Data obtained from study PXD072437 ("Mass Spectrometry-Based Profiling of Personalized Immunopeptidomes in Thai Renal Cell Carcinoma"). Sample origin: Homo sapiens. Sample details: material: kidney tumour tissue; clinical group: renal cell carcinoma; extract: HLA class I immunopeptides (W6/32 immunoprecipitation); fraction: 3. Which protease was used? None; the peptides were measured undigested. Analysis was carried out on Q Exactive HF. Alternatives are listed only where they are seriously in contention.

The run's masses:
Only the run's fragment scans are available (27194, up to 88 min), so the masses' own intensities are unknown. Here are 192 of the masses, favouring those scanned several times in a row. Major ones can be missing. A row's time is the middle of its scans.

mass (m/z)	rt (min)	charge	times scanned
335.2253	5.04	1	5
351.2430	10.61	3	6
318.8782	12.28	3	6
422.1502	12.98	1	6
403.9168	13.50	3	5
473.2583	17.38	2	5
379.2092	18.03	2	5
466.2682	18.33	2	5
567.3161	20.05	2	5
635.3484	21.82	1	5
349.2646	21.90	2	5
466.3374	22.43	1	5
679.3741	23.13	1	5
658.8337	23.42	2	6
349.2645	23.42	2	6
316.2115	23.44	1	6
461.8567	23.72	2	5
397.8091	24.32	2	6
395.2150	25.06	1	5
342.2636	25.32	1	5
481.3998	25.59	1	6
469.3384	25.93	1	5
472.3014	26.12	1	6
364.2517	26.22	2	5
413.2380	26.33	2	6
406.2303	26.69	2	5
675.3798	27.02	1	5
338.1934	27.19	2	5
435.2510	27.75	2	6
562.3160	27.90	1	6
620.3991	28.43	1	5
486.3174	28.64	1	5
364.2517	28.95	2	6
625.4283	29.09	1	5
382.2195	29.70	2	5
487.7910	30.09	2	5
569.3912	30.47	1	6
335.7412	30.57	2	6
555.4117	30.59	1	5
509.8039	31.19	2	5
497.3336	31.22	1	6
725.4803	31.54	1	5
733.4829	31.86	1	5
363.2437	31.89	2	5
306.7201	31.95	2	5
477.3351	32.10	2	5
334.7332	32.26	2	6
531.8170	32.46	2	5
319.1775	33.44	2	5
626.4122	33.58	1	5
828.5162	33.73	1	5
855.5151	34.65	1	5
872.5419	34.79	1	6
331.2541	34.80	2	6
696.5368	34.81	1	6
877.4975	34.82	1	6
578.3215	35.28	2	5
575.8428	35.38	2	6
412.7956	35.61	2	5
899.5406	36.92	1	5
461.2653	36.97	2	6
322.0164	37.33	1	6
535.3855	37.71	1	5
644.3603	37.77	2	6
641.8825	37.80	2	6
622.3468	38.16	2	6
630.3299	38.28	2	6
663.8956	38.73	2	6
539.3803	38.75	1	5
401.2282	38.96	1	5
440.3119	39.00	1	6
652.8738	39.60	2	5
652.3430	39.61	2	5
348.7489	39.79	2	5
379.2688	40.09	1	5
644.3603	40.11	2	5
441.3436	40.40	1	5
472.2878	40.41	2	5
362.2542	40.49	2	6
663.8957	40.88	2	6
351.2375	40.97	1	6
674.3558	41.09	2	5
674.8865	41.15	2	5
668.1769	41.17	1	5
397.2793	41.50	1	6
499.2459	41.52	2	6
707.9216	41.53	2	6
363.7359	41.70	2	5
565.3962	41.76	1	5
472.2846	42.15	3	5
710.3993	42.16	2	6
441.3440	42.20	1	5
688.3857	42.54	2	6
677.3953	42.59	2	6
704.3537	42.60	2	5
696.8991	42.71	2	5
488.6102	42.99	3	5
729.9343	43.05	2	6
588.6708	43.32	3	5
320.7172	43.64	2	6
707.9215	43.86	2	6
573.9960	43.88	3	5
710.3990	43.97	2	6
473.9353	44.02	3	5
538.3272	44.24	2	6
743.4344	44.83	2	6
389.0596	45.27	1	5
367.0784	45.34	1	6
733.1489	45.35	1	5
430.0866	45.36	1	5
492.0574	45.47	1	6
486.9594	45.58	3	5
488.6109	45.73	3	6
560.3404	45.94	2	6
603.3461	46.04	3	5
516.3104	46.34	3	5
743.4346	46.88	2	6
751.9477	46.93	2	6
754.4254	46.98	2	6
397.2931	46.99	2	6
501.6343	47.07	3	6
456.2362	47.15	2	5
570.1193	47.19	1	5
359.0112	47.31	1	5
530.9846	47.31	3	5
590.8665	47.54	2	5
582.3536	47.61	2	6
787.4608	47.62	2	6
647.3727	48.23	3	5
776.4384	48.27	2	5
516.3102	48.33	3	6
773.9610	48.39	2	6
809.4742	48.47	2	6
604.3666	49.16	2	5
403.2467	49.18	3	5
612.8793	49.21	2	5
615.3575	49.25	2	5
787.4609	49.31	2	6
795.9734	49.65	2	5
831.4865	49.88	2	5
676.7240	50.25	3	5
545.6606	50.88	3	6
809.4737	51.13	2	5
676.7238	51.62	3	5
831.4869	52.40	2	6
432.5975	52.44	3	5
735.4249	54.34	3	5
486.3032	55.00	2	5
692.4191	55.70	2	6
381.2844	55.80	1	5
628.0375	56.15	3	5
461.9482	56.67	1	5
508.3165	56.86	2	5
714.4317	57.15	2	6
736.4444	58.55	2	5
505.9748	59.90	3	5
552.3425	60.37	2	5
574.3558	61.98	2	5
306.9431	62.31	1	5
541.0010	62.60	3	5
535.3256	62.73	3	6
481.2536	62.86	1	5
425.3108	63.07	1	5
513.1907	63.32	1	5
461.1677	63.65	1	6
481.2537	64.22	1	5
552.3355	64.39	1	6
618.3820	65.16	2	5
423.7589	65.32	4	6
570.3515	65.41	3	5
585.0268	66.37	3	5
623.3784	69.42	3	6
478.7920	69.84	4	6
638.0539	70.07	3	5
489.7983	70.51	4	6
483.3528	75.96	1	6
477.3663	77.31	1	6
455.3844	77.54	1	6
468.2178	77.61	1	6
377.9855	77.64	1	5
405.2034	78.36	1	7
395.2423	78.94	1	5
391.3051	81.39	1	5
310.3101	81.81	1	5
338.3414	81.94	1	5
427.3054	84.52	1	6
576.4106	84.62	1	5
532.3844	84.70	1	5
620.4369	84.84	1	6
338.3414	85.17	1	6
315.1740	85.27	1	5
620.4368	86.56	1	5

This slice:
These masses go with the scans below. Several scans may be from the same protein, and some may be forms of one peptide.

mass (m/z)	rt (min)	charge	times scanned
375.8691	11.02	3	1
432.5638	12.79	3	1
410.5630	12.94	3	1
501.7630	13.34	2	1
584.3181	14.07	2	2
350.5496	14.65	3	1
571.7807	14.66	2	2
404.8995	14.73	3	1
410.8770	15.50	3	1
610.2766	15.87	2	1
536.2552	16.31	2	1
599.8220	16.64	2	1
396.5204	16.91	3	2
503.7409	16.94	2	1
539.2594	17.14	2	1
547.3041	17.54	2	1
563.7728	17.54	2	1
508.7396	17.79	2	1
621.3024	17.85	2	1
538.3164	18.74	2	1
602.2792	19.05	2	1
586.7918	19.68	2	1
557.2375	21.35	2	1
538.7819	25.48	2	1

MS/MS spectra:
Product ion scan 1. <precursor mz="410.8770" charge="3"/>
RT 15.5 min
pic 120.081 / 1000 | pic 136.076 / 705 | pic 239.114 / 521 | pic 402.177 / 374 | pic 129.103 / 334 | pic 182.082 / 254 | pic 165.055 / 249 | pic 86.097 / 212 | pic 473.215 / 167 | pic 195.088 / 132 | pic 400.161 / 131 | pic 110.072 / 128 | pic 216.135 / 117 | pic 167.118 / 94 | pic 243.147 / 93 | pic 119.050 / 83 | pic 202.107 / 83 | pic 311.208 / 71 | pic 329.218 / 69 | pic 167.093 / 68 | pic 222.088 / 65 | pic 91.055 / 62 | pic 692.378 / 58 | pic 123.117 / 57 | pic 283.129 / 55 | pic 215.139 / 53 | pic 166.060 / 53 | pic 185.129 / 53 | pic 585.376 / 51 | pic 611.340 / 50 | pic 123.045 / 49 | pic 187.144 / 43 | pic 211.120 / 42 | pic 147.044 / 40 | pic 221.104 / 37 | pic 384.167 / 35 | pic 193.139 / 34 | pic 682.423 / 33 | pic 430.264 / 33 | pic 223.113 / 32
What each peak is:
y1 +Y: 182.082
y2 +T: 283.129
y5 +SKL: 611.340
b2 +TH: 239.114
b3 +Y: 402.177
b4 +A: 473.215
b2-18: 221.104
b3-18: 384.167
a2: 211.120
int LT-28: 187.144
int LT: 215.139
int SK: 216.135
int SKL-18: 311.208
int SKL: 329.218
int SKLT: 430.264
immonium L/I: 86.097
immonium H: 110.072
immonium F: 120.081
immonium Y: 136.076
Possible sequences:
1. THYAFSKLTY (99%)
Source protein: Ankyrin repeat domain-containing protein 12 (ANKRD12, Q6UB98)

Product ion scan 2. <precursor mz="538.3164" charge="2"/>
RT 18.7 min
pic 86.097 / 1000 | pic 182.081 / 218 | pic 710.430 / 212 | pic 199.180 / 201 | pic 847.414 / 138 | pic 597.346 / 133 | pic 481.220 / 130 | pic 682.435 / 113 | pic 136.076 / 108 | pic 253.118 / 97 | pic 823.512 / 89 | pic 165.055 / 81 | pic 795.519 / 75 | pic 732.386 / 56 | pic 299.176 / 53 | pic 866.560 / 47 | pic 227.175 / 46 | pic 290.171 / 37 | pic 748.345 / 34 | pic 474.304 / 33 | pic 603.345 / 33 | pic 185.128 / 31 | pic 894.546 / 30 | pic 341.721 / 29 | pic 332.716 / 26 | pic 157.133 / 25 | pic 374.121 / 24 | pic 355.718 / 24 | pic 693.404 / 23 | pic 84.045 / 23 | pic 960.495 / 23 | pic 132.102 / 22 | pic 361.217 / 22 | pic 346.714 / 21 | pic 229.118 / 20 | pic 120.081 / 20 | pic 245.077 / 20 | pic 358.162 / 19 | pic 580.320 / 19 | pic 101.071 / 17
What each peak is:
y1 +Y: 182.081
y2 +A: 253.118
b5: 597.346
b5(2+): 299.176
b6 +I: 710.430
b6(2+): 355.718
b7 +L: 823.512
b8 +A: 894.546
b5-17: 580.320
b5-18(2+): 290.171
b6-17: 693.404
b6-18(2+): 346.714
a1: 101.071
a6: 682.435
a7: 795.519
a8: 866.560
int LA-28: 157.133
int LA: 185.128
int IL-28: 199.180
int IL: 227.175
immonium Q-17: 84.045
immonium L/I: 86.097
immonium Y: 136.076
Possible sequences:
1. QLRAQILAY (95%)
Source protein: SWI/SNF-related matrix-associated actin-dependent regulator of chromatin subfamily A member 2 (SMARCA2, P51531)

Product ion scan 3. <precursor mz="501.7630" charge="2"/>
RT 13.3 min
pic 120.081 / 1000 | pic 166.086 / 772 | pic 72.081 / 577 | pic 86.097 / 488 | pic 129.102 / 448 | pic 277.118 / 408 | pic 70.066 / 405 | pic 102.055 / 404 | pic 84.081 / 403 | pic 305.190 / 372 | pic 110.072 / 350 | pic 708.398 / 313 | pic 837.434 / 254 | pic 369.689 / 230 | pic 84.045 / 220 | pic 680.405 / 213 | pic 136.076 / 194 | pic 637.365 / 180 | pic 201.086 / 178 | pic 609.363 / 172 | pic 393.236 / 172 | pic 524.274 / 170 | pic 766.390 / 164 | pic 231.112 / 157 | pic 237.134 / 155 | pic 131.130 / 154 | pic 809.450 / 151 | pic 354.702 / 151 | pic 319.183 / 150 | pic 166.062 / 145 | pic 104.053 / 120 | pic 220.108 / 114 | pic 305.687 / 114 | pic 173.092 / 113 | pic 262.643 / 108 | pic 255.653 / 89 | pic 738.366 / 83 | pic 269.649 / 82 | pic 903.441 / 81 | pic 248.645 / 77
What each peak is:
y1 +F: 166.086
y6: 766.390
y7 +H: 903.441
b2 +VH: 237.134
b3 +R: 393.236
b4 +M: 524.274
b4(2+): 262.643
b5 +I: 637.365
b5(2+): 319.183
b6 +A: 708.398
b6(2+): 354.702
b7 +E: 837.434
y2-18: 277.118
a5: 609.363
a6: 680.405
a7: 809.450
int AE-28: 173.092
int AE: 201.086
immonium V: 72.081
immonium E-18: 84.045
immonium L/I: 86.097
immonium E: 102.055
immonium M: 104.053
immonium H: 110.072
immonium F: 120.081
Possible sequences:
1. VHRMIAEF (99%)
Source protein: Short transient receptor potential channel 4-associated protein (TRPC4AP, Q8TEL6)

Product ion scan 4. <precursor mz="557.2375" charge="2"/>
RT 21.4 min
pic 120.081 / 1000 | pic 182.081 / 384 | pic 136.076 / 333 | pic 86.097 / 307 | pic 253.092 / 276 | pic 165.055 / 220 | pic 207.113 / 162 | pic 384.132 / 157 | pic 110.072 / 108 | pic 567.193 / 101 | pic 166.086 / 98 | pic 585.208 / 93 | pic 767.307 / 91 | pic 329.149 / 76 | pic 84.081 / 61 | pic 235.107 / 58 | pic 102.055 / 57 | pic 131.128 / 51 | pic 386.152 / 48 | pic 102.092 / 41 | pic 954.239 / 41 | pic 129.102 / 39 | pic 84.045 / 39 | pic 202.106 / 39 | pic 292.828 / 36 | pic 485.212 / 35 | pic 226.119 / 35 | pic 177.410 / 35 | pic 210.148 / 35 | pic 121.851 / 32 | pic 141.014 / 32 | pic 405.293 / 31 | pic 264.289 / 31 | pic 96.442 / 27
What each peak is:
y1 +Y: 182.081
y2 +F: 329.149
b2 +DH: 253.092
b3 +M: 384.132
b5 +NS: 585.208
b5-18: 567.193
b7-18: 767.307
int SF-28: 207.113
int SF: 235.107
immonium L/I: 86.097
immonium H: 110.072
immonium F: 120.081
immonium Y: 136.076
Possible sequences:
1. DHMNSISFY (99%)
Source protein: Dynein axonemal assembly factor 9 (DNAAF9, Q5TEA3)

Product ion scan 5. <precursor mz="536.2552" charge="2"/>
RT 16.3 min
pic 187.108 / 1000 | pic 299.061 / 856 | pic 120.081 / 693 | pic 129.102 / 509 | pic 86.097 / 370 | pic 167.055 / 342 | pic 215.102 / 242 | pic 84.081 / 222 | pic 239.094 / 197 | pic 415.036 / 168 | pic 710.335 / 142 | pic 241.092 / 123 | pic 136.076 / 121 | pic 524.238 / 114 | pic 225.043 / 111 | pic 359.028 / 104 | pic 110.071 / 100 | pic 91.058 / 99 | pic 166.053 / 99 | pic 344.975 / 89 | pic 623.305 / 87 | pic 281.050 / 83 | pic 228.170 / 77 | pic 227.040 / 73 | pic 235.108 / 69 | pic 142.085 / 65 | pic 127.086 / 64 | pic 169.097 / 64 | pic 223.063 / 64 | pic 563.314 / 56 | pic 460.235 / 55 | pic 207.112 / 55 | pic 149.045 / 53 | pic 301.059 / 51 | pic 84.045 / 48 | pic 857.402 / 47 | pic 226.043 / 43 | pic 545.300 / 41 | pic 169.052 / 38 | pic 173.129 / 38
What each peak is:
y1 +M[Oxidation]: 166.053
y4 +KTE: 524.238
y5 +V: 623.305
y6 +S: 710.335
y7 +F: 857.402
b2 +DV: 215.102
a2: 187.108
immonium E-18: 84.045
immonium K-17: 84.081
immonium F: 120.081
Possible sequences:
1. DVFSVKTEM[Oxidation] (90%)
Source protein: Translin-associated protein X (TSNAX, Q99598)

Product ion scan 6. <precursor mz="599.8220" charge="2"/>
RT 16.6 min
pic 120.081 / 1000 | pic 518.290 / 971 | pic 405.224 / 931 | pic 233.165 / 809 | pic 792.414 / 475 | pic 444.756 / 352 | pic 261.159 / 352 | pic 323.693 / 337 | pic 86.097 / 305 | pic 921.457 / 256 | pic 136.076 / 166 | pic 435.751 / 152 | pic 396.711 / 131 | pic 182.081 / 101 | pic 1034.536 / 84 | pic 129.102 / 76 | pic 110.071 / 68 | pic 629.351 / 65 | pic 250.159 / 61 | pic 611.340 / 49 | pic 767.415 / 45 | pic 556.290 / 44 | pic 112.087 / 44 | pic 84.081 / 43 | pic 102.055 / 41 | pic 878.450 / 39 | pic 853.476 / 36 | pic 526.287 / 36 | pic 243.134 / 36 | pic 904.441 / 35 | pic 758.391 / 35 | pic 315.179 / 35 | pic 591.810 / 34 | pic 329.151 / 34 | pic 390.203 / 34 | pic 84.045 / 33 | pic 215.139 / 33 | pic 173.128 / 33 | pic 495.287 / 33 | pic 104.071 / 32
What each peak is:
y1 +Y: 182.081
y2 +F: 329.151
y4 +AR: 556.290
y6(2+) +PR: 405.224
y8(2+) +LE: 526.287
b2 +FL: 261.159
b3 +E: 390.203
b7(2+): 435.751
y6-17: 792.414
y6-17(2+): 396.711
y7-17: 921.457
y8-17: 1034.536
b7-17: 853.476
a2: 233.165
int LE-28: 215.139
int LE: 243.134
immonium E-18: 84.045
immonium L/I: 86.097
immonium E: 102.055
immonium R-17: 112.087
immonium F: 120.081
immonium Y: 136.076
Possible sequences:
1. FLEPRARFY (99%)
Source protein: Serine/threonine-protein kinase Sgk1 (SGK1, O00141) (or a close relative)

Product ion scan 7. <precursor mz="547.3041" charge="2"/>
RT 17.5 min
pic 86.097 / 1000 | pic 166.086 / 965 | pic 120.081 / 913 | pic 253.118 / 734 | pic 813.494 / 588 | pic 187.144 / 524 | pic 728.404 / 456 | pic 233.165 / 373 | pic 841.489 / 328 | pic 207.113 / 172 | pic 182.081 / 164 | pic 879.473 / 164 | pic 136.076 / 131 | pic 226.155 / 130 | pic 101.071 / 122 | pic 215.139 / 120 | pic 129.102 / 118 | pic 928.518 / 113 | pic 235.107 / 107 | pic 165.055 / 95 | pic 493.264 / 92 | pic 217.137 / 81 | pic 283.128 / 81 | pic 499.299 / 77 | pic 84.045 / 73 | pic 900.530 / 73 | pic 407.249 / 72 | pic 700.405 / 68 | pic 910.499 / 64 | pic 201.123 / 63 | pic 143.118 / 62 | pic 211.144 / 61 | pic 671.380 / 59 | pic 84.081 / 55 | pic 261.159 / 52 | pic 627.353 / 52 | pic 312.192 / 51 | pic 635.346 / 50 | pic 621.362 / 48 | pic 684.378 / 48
What each peak is:
y1 +F: 166.086
y2 +S: 253.118
y8: 879.473
b2 +TL: 215.139
b4 +QR: 499.299
b6 +AT: 671.380
b7 +G: 728.404
b8 +I: 841.489
b9 +S: 928.518
y2-18: 235.107
a2: 187.144
a7: 700.405
a8: 813.494
a9: 900.530
int IS: 201.123
immonium Q-17: 84.045
immonium L/I: 86.097
immonium Q: 101.071
immonium F: 120.081
Possible sequences:
1. TLQRATGISF (99%)
Source protein: Splicing factor 3B subunit 3 (SF3B3, Q15393)

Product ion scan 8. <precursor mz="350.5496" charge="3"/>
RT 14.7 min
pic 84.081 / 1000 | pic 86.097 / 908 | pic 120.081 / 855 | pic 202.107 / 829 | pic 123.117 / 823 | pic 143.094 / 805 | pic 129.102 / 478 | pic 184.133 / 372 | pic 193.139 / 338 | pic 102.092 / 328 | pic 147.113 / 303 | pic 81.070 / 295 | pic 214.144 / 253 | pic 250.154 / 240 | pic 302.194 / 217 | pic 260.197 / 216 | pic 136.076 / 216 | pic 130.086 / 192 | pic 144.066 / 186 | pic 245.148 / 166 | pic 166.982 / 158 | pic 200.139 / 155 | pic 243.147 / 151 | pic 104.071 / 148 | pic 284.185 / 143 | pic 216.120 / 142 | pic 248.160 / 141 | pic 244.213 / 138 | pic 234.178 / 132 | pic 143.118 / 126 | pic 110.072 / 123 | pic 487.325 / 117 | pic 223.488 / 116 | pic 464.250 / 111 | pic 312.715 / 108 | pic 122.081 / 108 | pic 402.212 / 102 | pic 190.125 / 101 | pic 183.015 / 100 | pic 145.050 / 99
What each peak is:
y1 +K: 147.113
y2 +L: 260.197
y4 +NI: 487.325
b4: 464.250
y1-18: 129.102
y1-17: 130.086
immonium K-17: 84.081
immonium L/I: 86.097
immonium F: 120.081
Possible sequences:
1. KSTFVNILK (98%)
Source protein: Deoxycytidine kinase (DCK, P27707)

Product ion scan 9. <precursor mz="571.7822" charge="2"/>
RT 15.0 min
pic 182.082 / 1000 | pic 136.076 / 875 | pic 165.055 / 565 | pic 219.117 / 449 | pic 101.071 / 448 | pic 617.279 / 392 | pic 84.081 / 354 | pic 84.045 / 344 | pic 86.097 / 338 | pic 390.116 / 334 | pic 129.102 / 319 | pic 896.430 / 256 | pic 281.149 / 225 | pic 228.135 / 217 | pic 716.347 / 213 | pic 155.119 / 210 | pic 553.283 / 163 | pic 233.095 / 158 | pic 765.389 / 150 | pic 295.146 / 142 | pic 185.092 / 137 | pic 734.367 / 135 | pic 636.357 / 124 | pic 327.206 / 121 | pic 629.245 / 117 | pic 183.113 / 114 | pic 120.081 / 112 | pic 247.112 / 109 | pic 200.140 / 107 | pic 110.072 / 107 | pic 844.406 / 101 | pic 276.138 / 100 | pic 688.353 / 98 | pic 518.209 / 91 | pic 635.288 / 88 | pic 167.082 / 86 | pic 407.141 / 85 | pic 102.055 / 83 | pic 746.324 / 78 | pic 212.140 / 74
What each peak is:
y1 +Y: 182.082
y2 +V: 281.149
b5: 635.288
b6 +V: 734.367
b3-18: 390.116
b4-18: 518.209
b5-18: 617.279
b6-18: 716.347
b7-18: 844.406
a1: 102.055
a2: 233.095
int VQ-28: 200.140
int VQ: 228.135
int M[Oxidation]K: 276.138
immonium E-18: 84.045
immonium K-17: 84.081
immonium Q: 101.071
immonium Y: 136.076
Possible sequences:
1. EMM[Oxidation]KVVQVY (90%)
2. EM[Oxidation]MKVVQVY (10%)
Same sequence; the site is what is uncertain.
Source protein: E3 ubiquitin-protein ligase TRIM33 (TRIM33, Q9UPN9)

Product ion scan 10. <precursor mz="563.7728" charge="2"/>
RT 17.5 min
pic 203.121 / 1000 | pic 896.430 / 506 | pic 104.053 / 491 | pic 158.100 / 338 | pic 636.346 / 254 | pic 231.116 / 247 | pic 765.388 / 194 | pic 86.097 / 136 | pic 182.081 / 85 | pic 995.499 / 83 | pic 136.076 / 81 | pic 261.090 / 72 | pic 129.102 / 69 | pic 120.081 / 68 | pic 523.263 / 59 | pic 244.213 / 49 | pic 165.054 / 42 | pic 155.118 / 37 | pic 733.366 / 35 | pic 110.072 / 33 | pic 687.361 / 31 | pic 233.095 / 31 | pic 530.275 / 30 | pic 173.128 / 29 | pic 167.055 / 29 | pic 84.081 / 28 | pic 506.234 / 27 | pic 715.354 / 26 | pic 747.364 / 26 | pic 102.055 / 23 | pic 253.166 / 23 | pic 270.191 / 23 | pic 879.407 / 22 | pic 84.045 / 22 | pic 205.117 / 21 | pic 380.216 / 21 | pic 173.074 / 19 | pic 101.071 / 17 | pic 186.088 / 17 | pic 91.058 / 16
What each peak is:
y1 +Y: 182.081
y4 +RNA: 523.263
y5 +I: 636.346
y6 +E: 765.388
y7 +M: 896.430
y8 +V: 995.499
b2 +MV: 231.116
y4-17: 506.234
y7-17: 879.407
a2: 203.121
int NA: 186.088
int ME-28: 233.095
int ME: 261.090
int IR: 270.191
int MEIR: 530.275
immonium E-18: 84.045
immonium L/I: 86.097
immonium E: 102.055
immonium M: 104.053
immonium Y: 136.076
Possible sequences:
1. MVMEIRNAY (99%)
Source protein: Proteasome activator complex subunit 1 (PSME1, Q06323)

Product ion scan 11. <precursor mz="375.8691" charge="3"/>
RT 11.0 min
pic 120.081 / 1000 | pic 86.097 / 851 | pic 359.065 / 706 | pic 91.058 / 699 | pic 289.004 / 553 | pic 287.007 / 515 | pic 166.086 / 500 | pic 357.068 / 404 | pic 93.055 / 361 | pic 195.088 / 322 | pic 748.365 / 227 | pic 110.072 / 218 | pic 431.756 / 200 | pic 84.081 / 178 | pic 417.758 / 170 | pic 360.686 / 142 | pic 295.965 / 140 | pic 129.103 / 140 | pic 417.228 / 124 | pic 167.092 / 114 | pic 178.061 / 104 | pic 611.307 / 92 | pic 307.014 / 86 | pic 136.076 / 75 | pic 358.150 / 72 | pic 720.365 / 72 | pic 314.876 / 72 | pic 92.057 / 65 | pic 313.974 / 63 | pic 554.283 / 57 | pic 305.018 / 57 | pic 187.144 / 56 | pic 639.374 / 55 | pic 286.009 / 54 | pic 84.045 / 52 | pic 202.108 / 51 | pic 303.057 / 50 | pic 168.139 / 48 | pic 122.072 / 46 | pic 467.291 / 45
What each peak is:
y1 +F: 166.086
b2 +GH: 195.088
b3 +Y: 358.150
b5 +PR: 611.307
b6 +H: 748.365
a2: 167.092
a6: 720.365
int HYPR: 554.283
immonium L/I: 86.097
immonium H: 110.072
immonium F: 120.081
immonium Y: 136.076
Possible sequences:
1. GHYPRHIVF (98%)
Source protein: Phosphatidylinositol-3,5-bisphosphate 3-phosphatase MTMR14 (MTMR14, Q8NCE2)

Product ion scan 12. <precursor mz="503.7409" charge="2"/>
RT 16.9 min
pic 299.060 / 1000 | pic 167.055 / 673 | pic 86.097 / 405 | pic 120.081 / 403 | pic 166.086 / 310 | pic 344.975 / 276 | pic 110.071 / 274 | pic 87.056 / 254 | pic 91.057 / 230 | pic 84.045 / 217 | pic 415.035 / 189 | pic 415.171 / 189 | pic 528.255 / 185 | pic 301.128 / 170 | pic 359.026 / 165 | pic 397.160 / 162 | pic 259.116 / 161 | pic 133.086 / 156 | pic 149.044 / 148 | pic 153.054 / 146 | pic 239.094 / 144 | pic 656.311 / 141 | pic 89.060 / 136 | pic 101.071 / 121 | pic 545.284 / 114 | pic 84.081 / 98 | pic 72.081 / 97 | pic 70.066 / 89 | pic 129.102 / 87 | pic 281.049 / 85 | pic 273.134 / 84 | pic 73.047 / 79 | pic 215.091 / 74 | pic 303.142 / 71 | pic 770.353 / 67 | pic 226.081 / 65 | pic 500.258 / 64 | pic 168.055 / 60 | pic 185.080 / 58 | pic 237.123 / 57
What each peak is:
y1 +F: 166.086
y2 +A: 237.123
b2 +HY: 301.128
b3 +N: 415.171
b4 +L: 528.255
b5 +Q: 656.311
b6 +N: 770.353
b3-18: 397.160
a2: 273.134
a4: 500.258
immonium Q-17: 84.045
immonium L/I: 86.097
immonium N: 87.056
immonium Q: 101.071
immonium H: 110.071
immonium F: 120.081
Possible sequences:
1. HYNLQNAF (99%)
Source protein: Spectrin beta chain, non-erythrocytic 1 (SPTBN1, Q01082) (or a close relative)

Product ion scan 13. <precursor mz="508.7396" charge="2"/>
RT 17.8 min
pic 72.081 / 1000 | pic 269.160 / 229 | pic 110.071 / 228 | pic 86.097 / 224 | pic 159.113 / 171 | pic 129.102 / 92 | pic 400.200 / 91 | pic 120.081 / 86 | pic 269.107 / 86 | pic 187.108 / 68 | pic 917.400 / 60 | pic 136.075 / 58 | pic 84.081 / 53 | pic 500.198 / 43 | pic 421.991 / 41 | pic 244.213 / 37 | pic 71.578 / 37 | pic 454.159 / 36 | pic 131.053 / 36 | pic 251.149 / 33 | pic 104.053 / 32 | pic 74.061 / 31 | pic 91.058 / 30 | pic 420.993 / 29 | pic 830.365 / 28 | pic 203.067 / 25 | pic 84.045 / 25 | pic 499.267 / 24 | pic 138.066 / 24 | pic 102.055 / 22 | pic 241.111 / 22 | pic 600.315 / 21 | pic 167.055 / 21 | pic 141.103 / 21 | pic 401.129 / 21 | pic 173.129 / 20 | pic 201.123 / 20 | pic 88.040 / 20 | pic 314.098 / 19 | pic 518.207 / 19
What each peak is:
y2 +HL: 269.160
y3 +M: 400.200
y4 +V: 499.267
y5 +T: 600.315
y7 +DD: 830.365
y8 +S: 917.400
b2 +VS: 187.108
b5 +DDT: 518.207
y2-18: 251.149
b5-18: 500.198
a2: 159.113
int TV-28: 173.129
int TV: 201.123
int SD: 203.067
int MH-28: 241.111
int MH: 269.107
immonium V: 72.081
immonium T: 74.061
immonium L/I: 86.097
immonium D: 88.040
immonium M: 104.053
immonium H: 110.071
Possible sequences:
1. VSDDTVMHL (99%)
Source protein: ADP-ribosylhydrolase ARH1 (ADPRH, P54922)

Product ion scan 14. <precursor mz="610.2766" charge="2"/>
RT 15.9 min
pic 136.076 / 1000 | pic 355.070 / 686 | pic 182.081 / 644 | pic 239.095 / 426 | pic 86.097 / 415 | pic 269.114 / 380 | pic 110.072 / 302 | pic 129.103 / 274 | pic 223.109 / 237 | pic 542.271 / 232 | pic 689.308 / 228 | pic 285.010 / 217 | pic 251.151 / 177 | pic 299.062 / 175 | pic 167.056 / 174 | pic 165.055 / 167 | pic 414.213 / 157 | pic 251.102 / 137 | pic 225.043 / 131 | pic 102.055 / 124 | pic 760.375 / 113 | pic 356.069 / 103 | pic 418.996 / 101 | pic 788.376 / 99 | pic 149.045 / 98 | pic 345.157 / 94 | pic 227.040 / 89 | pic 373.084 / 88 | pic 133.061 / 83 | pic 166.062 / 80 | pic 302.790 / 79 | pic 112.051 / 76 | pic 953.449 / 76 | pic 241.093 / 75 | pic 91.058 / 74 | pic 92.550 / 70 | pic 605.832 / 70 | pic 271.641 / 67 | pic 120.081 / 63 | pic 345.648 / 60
What each peak is:
y1 +Y: 182.081
y2 +S: 269.114
b2 +IH: 251.151
b3 +Y: 414.213
b4 +Q: 542.271
b4(2+): 271.641
b5 +M[Oxidation]: 689.308
b5(2+): 345.157
b6 +V: 788.376
y2-18: 251.102
immonium L/I: 86.097
immonium H: 110.072
immonium Y: 136.076
Possible sequences:
1. IHYQM[Oxidation]VYSY (99%)
Source protein: ER membrane protein complex subunit 1 (EMC1, Q8N766)

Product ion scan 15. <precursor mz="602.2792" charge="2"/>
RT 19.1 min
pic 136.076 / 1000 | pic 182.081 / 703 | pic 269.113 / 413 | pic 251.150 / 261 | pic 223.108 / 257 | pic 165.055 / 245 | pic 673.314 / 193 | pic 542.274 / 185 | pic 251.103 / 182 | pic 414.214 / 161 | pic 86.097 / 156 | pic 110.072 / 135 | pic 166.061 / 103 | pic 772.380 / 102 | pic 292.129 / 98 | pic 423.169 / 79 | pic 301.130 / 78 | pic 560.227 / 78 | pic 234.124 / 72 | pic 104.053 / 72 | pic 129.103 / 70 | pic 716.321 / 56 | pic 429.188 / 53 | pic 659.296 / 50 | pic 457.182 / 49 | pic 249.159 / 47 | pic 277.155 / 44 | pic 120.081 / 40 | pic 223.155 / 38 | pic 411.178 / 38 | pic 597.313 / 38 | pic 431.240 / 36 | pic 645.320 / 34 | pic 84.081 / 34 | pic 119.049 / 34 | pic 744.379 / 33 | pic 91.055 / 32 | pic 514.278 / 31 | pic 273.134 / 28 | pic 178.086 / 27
Relative to scan 14, this peptide measures about 15.99 Da lighter. Recurring here: that scan's b2, b3, b4, y1 and y2. Shifted by that mass: that scan's b5 to 673.314, b6 to 772.380.
What each peak is:
y1 +Y: 182.081
y2 +S: 269.113
b2 +IH: 251.150
b3 +Y: 414.214
b4 +Q: 542.274
b5 +M: 673.314
b6 +V: 772.380
y2-18: 251.103
a2: 223.155
a4: 514.278
a5: 645.320
int HY-28: 273.134
int YQ: 292.129
int HY: 301.130
int YQM: 423.169
int HYQ: 429.188
int HYQM: 560.227
immonium L/I: 86.097
immonium M: 104.053
immonium H: 110.072
immonium Y: 136.076
Possible sequences:
1. IHYQMVYSY (99%)
Source protein: ER membrane protein complex subunit 1 (EMC1, Q8N766)

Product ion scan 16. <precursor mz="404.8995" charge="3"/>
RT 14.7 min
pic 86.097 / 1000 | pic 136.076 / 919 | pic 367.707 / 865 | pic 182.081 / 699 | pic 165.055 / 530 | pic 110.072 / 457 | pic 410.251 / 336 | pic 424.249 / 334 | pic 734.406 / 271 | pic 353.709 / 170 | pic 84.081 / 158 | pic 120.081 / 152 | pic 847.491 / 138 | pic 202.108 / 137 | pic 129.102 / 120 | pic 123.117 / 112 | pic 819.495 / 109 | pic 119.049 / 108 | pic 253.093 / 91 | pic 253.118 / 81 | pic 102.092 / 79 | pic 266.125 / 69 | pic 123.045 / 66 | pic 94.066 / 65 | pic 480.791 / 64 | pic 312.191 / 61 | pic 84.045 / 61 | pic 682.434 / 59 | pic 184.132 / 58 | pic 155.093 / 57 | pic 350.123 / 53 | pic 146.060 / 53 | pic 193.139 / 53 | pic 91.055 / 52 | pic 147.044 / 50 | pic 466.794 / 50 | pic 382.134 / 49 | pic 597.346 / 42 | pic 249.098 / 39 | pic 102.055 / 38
Compared with scan 2, this peptide measures about 137.06 Da heavier. The peaks in common include scan 2's y1 and y2. Moved by the same mass, divided by the ion's charge: scan 2's b5 to 734.406 (b6 here), b5(2+) to 367.707 (b6(2+) here), b6 to 847.491 (b7 here), b6(2+) to 424.249 (b7(2+) here).
What each peak is:
y1 +Y: 182.081
y2 +A: 253.118
b2 +HQ: 266.125
b6: 734.406
b6(2+): 367.707
b7 +I: 847.491
b7(2+): 424.249
b8(2+) +L: 480.791
b2-17: 249.098
a7: 819.495
immonium Q-17: 84.045
immonium L/I: 86.097
immonium H: 110.072
immonium Y: 136.076
Possible sequences:
1. HQLRAQILAY (99%)
Source protein: SWI/SNF-related matrix-associated actin-dependent regulator of chromatin subfamily A member 2 (SMARCA2, P51531)

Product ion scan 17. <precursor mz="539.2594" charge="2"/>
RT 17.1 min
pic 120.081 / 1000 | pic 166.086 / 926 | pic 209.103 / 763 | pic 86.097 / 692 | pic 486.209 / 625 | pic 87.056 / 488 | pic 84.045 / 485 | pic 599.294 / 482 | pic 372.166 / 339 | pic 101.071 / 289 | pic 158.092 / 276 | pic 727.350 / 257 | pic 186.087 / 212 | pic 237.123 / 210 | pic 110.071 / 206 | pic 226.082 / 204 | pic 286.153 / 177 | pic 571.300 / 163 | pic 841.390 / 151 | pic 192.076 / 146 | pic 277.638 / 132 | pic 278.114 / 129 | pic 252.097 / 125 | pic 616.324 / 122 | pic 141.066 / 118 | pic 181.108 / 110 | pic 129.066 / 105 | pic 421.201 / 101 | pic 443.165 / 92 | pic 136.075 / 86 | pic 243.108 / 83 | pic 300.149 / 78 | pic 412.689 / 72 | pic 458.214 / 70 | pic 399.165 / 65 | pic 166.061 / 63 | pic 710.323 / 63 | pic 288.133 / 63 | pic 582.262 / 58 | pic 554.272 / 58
Against scan 12, the neutral mass is about 71.04 Da heavier. The peaks in common include that scan's y1 and y2. Shifted by that mass: scan 12's b2 to 372.166 (b3 here), b3 to 486.209 (b4 here), b4 to 599.294 (b5 here), b5 to 727.350 (b6 here), b6 to 841.390 (b7 here).
What each peak is:
y1 +F: 166.086
y2 +A: 237.123
b2 +AH: 209.103
b3 +Y: 372.166
b4 +N: 486.209
b5 +L: 599.294
b5(2+): 300.149
b6 +Q: 727.350
b7 +N: 841.390
b7(2+): 421.201
b5-17: 582.262
b6-17: 710.323
b7-17(2+): 412.689
a2: 181.108
a4: 458.214
a5: 571.300
int NA-28: 158.092
int NA: 186.087
int QN: 243.108
int YN: 278.114
immonium Q-17: 84.045
immonium L/I: 86.097
immonium N: 87.056
immonium Q: 101.071
immonium H: 110.071
immonium F: 120.081
immonium Y: 136.075
Possible sequences:
1. AHYNLQNAF (99%)
Source protein: Spectrin beta chain, non-erythrocytic 1 (SPTBN1, Q01082) (or a close relative)

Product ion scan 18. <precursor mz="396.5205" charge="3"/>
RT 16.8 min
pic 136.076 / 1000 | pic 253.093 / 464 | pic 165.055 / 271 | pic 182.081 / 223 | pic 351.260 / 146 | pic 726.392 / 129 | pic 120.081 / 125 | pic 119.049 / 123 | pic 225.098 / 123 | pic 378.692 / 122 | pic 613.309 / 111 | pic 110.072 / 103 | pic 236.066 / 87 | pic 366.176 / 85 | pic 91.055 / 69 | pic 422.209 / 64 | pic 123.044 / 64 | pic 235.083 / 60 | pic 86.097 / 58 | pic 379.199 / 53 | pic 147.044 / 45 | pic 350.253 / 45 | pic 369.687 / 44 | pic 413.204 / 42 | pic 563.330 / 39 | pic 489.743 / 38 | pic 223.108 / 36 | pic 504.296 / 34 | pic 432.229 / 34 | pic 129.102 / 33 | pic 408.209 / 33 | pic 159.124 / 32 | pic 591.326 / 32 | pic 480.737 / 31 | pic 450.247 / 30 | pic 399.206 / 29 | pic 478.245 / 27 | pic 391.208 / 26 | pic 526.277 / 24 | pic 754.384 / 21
What each peak is:
y1 +Y: 182.081
b2 +DH: 253.093
b3 +L: 366.176
b6(2+) +SFR: 378.692
b7(2+) +S: 422.209
b2-18: 235.083
b6-18(2+): 369.687
b7-18(2+): 413.204
a2: 225.098
int SFR: 391.208
int LSFR: 504.296
immonium L/I: 86.097
immonium H: 110.072
immonium F: 120.081
immonium Y: 136.076
Possible sequences:
1. DHLSFRSYY (99%)
Source protein: Splicing factor 3B subunit 3 (SF3B3, Q15393)

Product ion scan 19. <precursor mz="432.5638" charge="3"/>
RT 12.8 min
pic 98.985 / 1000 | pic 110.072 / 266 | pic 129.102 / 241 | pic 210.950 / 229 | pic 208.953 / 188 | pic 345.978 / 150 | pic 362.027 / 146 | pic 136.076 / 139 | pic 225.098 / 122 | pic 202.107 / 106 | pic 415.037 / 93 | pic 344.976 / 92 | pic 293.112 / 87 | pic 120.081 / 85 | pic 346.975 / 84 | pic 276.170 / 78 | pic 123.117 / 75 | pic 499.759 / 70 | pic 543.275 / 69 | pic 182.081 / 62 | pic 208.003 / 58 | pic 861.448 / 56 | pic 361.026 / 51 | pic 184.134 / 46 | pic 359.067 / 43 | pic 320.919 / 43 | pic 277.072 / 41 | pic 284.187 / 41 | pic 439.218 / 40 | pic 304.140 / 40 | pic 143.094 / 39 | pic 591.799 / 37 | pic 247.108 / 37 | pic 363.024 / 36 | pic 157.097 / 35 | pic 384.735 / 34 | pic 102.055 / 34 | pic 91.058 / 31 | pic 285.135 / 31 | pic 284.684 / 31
What each peak is:
y1 +Y: 182.081
y3 +KE: 439.218
y6 +FKF: 861.448
y7(2+) +H: 499.759
y8(2+) +S: 543.275
y9(2+) +P: 591.799
y2-18: 293.112
y4-17(2+): 285.135
immonium E: 102.055
immonium H: 110.072
immonium F: 120.081
immonium Y: 136.076
Possible sequences:
1. LPSHFKFKEY (99%)
Source protein: Phosphatidylinositol 5-phosphate 4-kinase type-2 gamma (PIP4K2C, Q8TBX8)

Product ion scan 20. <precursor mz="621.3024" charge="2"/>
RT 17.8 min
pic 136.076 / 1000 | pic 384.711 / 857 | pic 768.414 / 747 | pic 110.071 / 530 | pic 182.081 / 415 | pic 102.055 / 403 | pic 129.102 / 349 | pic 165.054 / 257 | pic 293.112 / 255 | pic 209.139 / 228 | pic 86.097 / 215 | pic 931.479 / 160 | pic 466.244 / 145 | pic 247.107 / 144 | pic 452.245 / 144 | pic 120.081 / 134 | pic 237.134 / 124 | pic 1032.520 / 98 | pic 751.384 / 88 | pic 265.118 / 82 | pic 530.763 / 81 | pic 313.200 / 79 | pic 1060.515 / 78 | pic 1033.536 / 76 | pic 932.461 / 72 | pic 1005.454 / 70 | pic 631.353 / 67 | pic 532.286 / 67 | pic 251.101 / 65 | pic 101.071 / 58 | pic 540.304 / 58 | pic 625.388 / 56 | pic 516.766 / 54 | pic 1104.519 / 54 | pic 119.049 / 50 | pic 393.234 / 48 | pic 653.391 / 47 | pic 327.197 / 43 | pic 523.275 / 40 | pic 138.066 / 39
What each peak is:
y1 +Y: 182.081
y7: 1005.454
b2 +HV: 237.134
b3 +R: 393.234
b4 +F: 540.304
b5 +I: 653.391
b5(2+): 327.197
b6 +D: 768.414
b6(2+): 384.711
b7 +Y: 931.479
b7(2+): 466.244
b8 +E: 1060.515
b8(2+): 530.763
y2-18: 293.112
b4-17: 523.275
b6-17: 751.384
a2: 209.139
a5: 625.388
a8: 1032.520
int RFID: 532.286
immonium L/I: 86.097
immonium E: 102.055
immonium H: 110.071
immonium F: 120.081
immonium Y: 136.076
Possible sequences:
1. HVRFIDYEY (99%)
Source protein: Ethanolamine kinase 2 (ETNK2, Q9NVF9)

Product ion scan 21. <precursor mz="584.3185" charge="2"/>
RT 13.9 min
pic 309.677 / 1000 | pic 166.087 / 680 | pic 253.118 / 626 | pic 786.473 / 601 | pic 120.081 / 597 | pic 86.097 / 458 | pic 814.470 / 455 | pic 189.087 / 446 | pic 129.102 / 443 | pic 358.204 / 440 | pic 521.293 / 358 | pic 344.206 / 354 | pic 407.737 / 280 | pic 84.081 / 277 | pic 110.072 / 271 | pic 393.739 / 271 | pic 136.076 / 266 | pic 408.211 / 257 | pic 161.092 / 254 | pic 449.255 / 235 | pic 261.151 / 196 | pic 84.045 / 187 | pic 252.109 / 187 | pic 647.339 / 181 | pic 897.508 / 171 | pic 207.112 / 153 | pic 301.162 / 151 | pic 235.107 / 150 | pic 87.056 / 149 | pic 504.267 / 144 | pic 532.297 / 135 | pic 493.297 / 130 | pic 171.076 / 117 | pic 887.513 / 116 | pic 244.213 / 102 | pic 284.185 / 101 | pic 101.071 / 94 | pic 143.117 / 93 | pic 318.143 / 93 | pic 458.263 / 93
What each peak is:
y1 +F: 166.087
y2 +S: 253.118
y6: 647.339
b2 +NH: 252.109
b3 +R: 408.211
b4 +L: 521.293
b5(2+) +P: 309.677
b6(2+) +P: 358.204
b7 +V: 814.470
b7(2+): 407.737
b8(2+) +T: 458.263
y2-18: 235.107
b4-17: 504.267
b5-17(2+): 301.162
b8-18: 897.508
b8-18(2+): 449.255
a1: 87.056
a4: 493.297
a7: 786.473
int TS-28: 161.092
int TS-18: 171.076
int TS: 189.087
immonium L/I: 86.097
immonium H: 110.072
immonium F: 120.081
Possible sequences:
1. NHRLPPVTSF (99%)
Source protein: Zinc finger protein 281 (ZNF281, Q9Y2X9)

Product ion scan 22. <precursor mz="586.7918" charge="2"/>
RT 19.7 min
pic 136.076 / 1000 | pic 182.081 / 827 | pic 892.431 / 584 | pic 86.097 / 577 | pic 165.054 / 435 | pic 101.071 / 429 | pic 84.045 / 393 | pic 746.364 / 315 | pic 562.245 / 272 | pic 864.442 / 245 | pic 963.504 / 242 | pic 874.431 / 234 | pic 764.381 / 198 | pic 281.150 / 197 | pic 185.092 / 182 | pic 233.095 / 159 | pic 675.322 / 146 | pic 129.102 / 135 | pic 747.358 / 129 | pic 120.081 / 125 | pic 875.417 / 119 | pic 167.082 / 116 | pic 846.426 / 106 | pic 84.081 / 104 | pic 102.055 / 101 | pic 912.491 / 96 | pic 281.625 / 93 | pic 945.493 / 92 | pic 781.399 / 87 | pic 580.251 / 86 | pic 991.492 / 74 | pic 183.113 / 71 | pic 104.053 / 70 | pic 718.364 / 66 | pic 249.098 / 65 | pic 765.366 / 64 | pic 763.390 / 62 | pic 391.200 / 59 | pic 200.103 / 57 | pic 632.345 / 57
What each peak is:
y1 +Y: 182.081
y2 +V: 281.150
y7: 912.491
b4: 580.251
b6 +LA: 764.381
b7 +Q: 892.431
b8 +V: 991.492
y3-18: 391.200
b4-18: 562.245
b4-18(2+): 281.625
b5-18: 675.322
b6-18: 746.364
b6-17: 747.358
b7-18: 874.431
b7-17: 875.417
a1: 102.055
a2: 233.095
a7: 864.442
a8: 963.504
int AQ: 200.103
immonium E-18: 84.045
immonium L/I: 86.097
immonium Q: 101.071
immonium M: 104.053
immonium Y: 136.076
Possible sequences:
1. EMYRLAQVY (99%)
Source protein: Kelch-like protein 42 (KLHL42, Q9P2K6)

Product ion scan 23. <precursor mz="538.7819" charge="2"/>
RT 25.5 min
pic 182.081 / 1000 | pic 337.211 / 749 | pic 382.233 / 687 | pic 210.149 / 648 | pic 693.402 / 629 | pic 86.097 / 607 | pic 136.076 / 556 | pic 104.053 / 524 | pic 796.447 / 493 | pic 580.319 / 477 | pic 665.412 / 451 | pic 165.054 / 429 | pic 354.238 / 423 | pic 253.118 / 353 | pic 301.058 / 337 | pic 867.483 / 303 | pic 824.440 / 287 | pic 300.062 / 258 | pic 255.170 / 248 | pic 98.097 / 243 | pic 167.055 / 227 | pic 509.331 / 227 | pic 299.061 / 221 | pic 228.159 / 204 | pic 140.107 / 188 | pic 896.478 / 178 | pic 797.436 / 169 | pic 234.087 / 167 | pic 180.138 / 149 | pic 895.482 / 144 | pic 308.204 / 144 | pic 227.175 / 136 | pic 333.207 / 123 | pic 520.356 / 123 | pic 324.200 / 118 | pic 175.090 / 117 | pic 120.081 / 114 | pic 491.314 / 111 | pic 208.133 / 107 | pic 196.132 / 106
What each peak is:
y1 +Y: 182.081
y2 +A: 253.118
b5: 580.319
b6 +I: 693.402
b7 +M: 824.440
b8 +A: 895.482
a6: 665.412
a7: 796.447
a8: 867.483
immonium L/I: 86.097
immonium M: 104.053
immonium Y: 136.076
Possible sequences:
1. [Gln->pyro-Glu]-QLRAQIMAY (99%)
Source protein: SWI/SNF-related matrix-associated actin-dependent regulator of chromatin subfamily A member 4 (SMARCA4, P51532)

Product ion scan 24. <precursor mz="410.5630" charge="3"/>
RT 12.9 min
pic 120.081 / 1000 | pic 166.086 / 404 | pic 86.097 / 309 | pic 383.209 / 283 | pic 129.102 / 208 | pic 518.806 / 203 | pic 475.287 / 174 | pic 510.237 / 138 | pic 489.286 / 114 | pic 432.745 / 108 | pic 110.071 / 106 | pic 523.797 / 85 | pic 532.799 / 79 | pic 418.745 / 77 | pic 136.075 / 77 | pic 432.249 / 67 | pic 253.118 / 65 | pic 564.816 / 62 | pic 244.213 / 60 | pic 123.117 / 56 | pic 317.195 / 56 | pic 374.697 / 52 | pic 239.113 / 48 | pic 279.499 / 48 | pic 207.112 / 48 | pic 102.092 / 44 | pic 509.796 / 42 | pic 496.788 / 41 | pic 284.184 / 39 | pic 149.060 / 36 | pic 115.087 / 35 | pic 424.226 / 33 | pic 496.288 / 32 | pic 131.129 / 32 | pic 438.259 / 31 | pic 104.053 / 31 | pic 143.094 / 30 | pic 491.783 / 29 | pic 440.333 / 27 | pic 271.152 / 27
What each peak is:
y1 +F: 166.086
y2 +S: 253.118
y8(2+): 496.288
y9(2+) +H: 564.816
b2 +TH: 239.113
b4 +RD: 510.237
b6(2+) +VR: 383.209
b7(2+) +V: 432.745
b8(2+) +L: 489.286
b9(2+) +S: 532.799
b6-17(2+): 374.697
b7-17(2+): 424.226
b9-18(2+): 523.797
immonium L/I: 86.097
immonium H: 110.071
immonium F: 120.081
Possible sequences:
1. THRDVRVLSF (99%)
Source protein: Death effector domain-containing protein (DEDD, O75618)

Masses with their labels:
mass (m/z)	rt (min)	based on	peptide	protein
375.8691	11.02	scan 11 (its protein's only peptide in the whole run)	GHYPRHIVF	MTMR14 (rests on one peptide)
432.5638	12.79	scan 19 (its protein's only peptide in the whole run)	LPSHFKFKEY	PIP4K2C (rests on one peptide)
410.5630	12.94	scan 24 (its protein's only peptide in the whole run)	THRDVRVLSF	DEDD (rests on one peptide)
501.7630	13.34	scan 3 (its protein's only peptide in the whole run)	VHRMIAEF	TRPC4AP (rests on one peptide)
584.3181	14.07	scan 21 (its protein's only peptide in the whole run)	NHRLPPVTSF	ZNF281 (rests on one peptide)
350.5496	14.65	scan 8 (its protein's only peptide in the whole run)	KSTFVNILK	DCK (rests on one peptide)
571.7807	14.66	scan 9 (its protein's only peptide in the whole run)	EMM[Oxidation]KVVQVY (site uncertain)	TRIM33 (rests on one peptide)
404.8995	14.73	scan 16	HQLRAQILAY	SMARCA2
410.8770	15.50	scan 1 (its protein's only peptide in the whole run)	THYAFSKLTY	ANKRD12 (rests on one peptide)
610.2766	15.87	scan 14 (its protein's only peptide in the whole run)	IHYQM[Oxidation]VYSY	EMC1 (rests on one peptide)
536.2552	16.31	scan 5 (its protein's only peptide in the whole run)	DVFSVKTEM[Oxidation]	TSNAX (rests on one peptide)
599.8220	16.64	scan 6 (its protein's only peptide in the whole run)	FLEPRARFY	SGK1 (or a close relative) (rests on one peptide)
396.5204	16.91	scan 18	DHLSFRSYY	SF3B3
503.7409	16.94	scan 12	HYNLQNAF	SPTBN1 (or a close relative)
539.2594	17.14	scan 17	AHYNLQNAF	SPTBN1 (or a close relative)
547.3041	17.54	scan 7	TLQRATGISF	SF3B3
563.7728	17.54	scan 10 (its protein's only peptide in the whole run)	MVMEIRNAY	PSME1 (rests on one peptide)
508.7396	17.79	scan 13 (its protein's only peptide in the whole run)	VSDDTVMHL	ADPRH (rests on one peptide)
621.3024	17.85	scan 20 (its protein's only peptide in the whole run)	HVRFIDYEY	ETNK2 (rests on one peptide)
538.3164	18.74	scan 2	QLRAQILAY	SMARCA2
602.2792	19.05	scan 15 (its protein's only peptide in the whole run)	IHYQMVYSY	EMC1 (rests on one peptide)
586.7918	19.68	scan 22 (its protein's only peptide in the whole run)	EMYRLAQVY	KLHL42 (rests on one peptide)
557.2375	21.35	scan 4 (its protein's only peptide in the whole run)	DHMNSISFY	DNAAF9 (rests on one peptide)
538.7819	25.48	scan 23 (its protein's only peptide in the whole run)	[Gln->pyro-Glu]-QLRAQIMAY	SMARCA4 (rests on one peptide)

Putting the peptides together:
- Scans 2 and 16: 2 peptides of SWI/SNF-related matrix-associated actin-dependent regulator of chromatin subfamily A member 2 (SMARCA2, P51531). These scans cover residues 180-189 of its 1590 residues.
- Scans 7 and 18: 2 peptides of Splicing factor 3B subunit 3 (SF3B3, Q15393). These scans cover residues 7-16 and 1159-1167 of its 1217 residues.
- Scans 12 and 17: 2 peptides of Spectrin beta chain, non-erythrocytic 1 (SPTBN1, Q01082). These scans cover residues 230-238 of its 2364 residues. Each could also come from a close relative.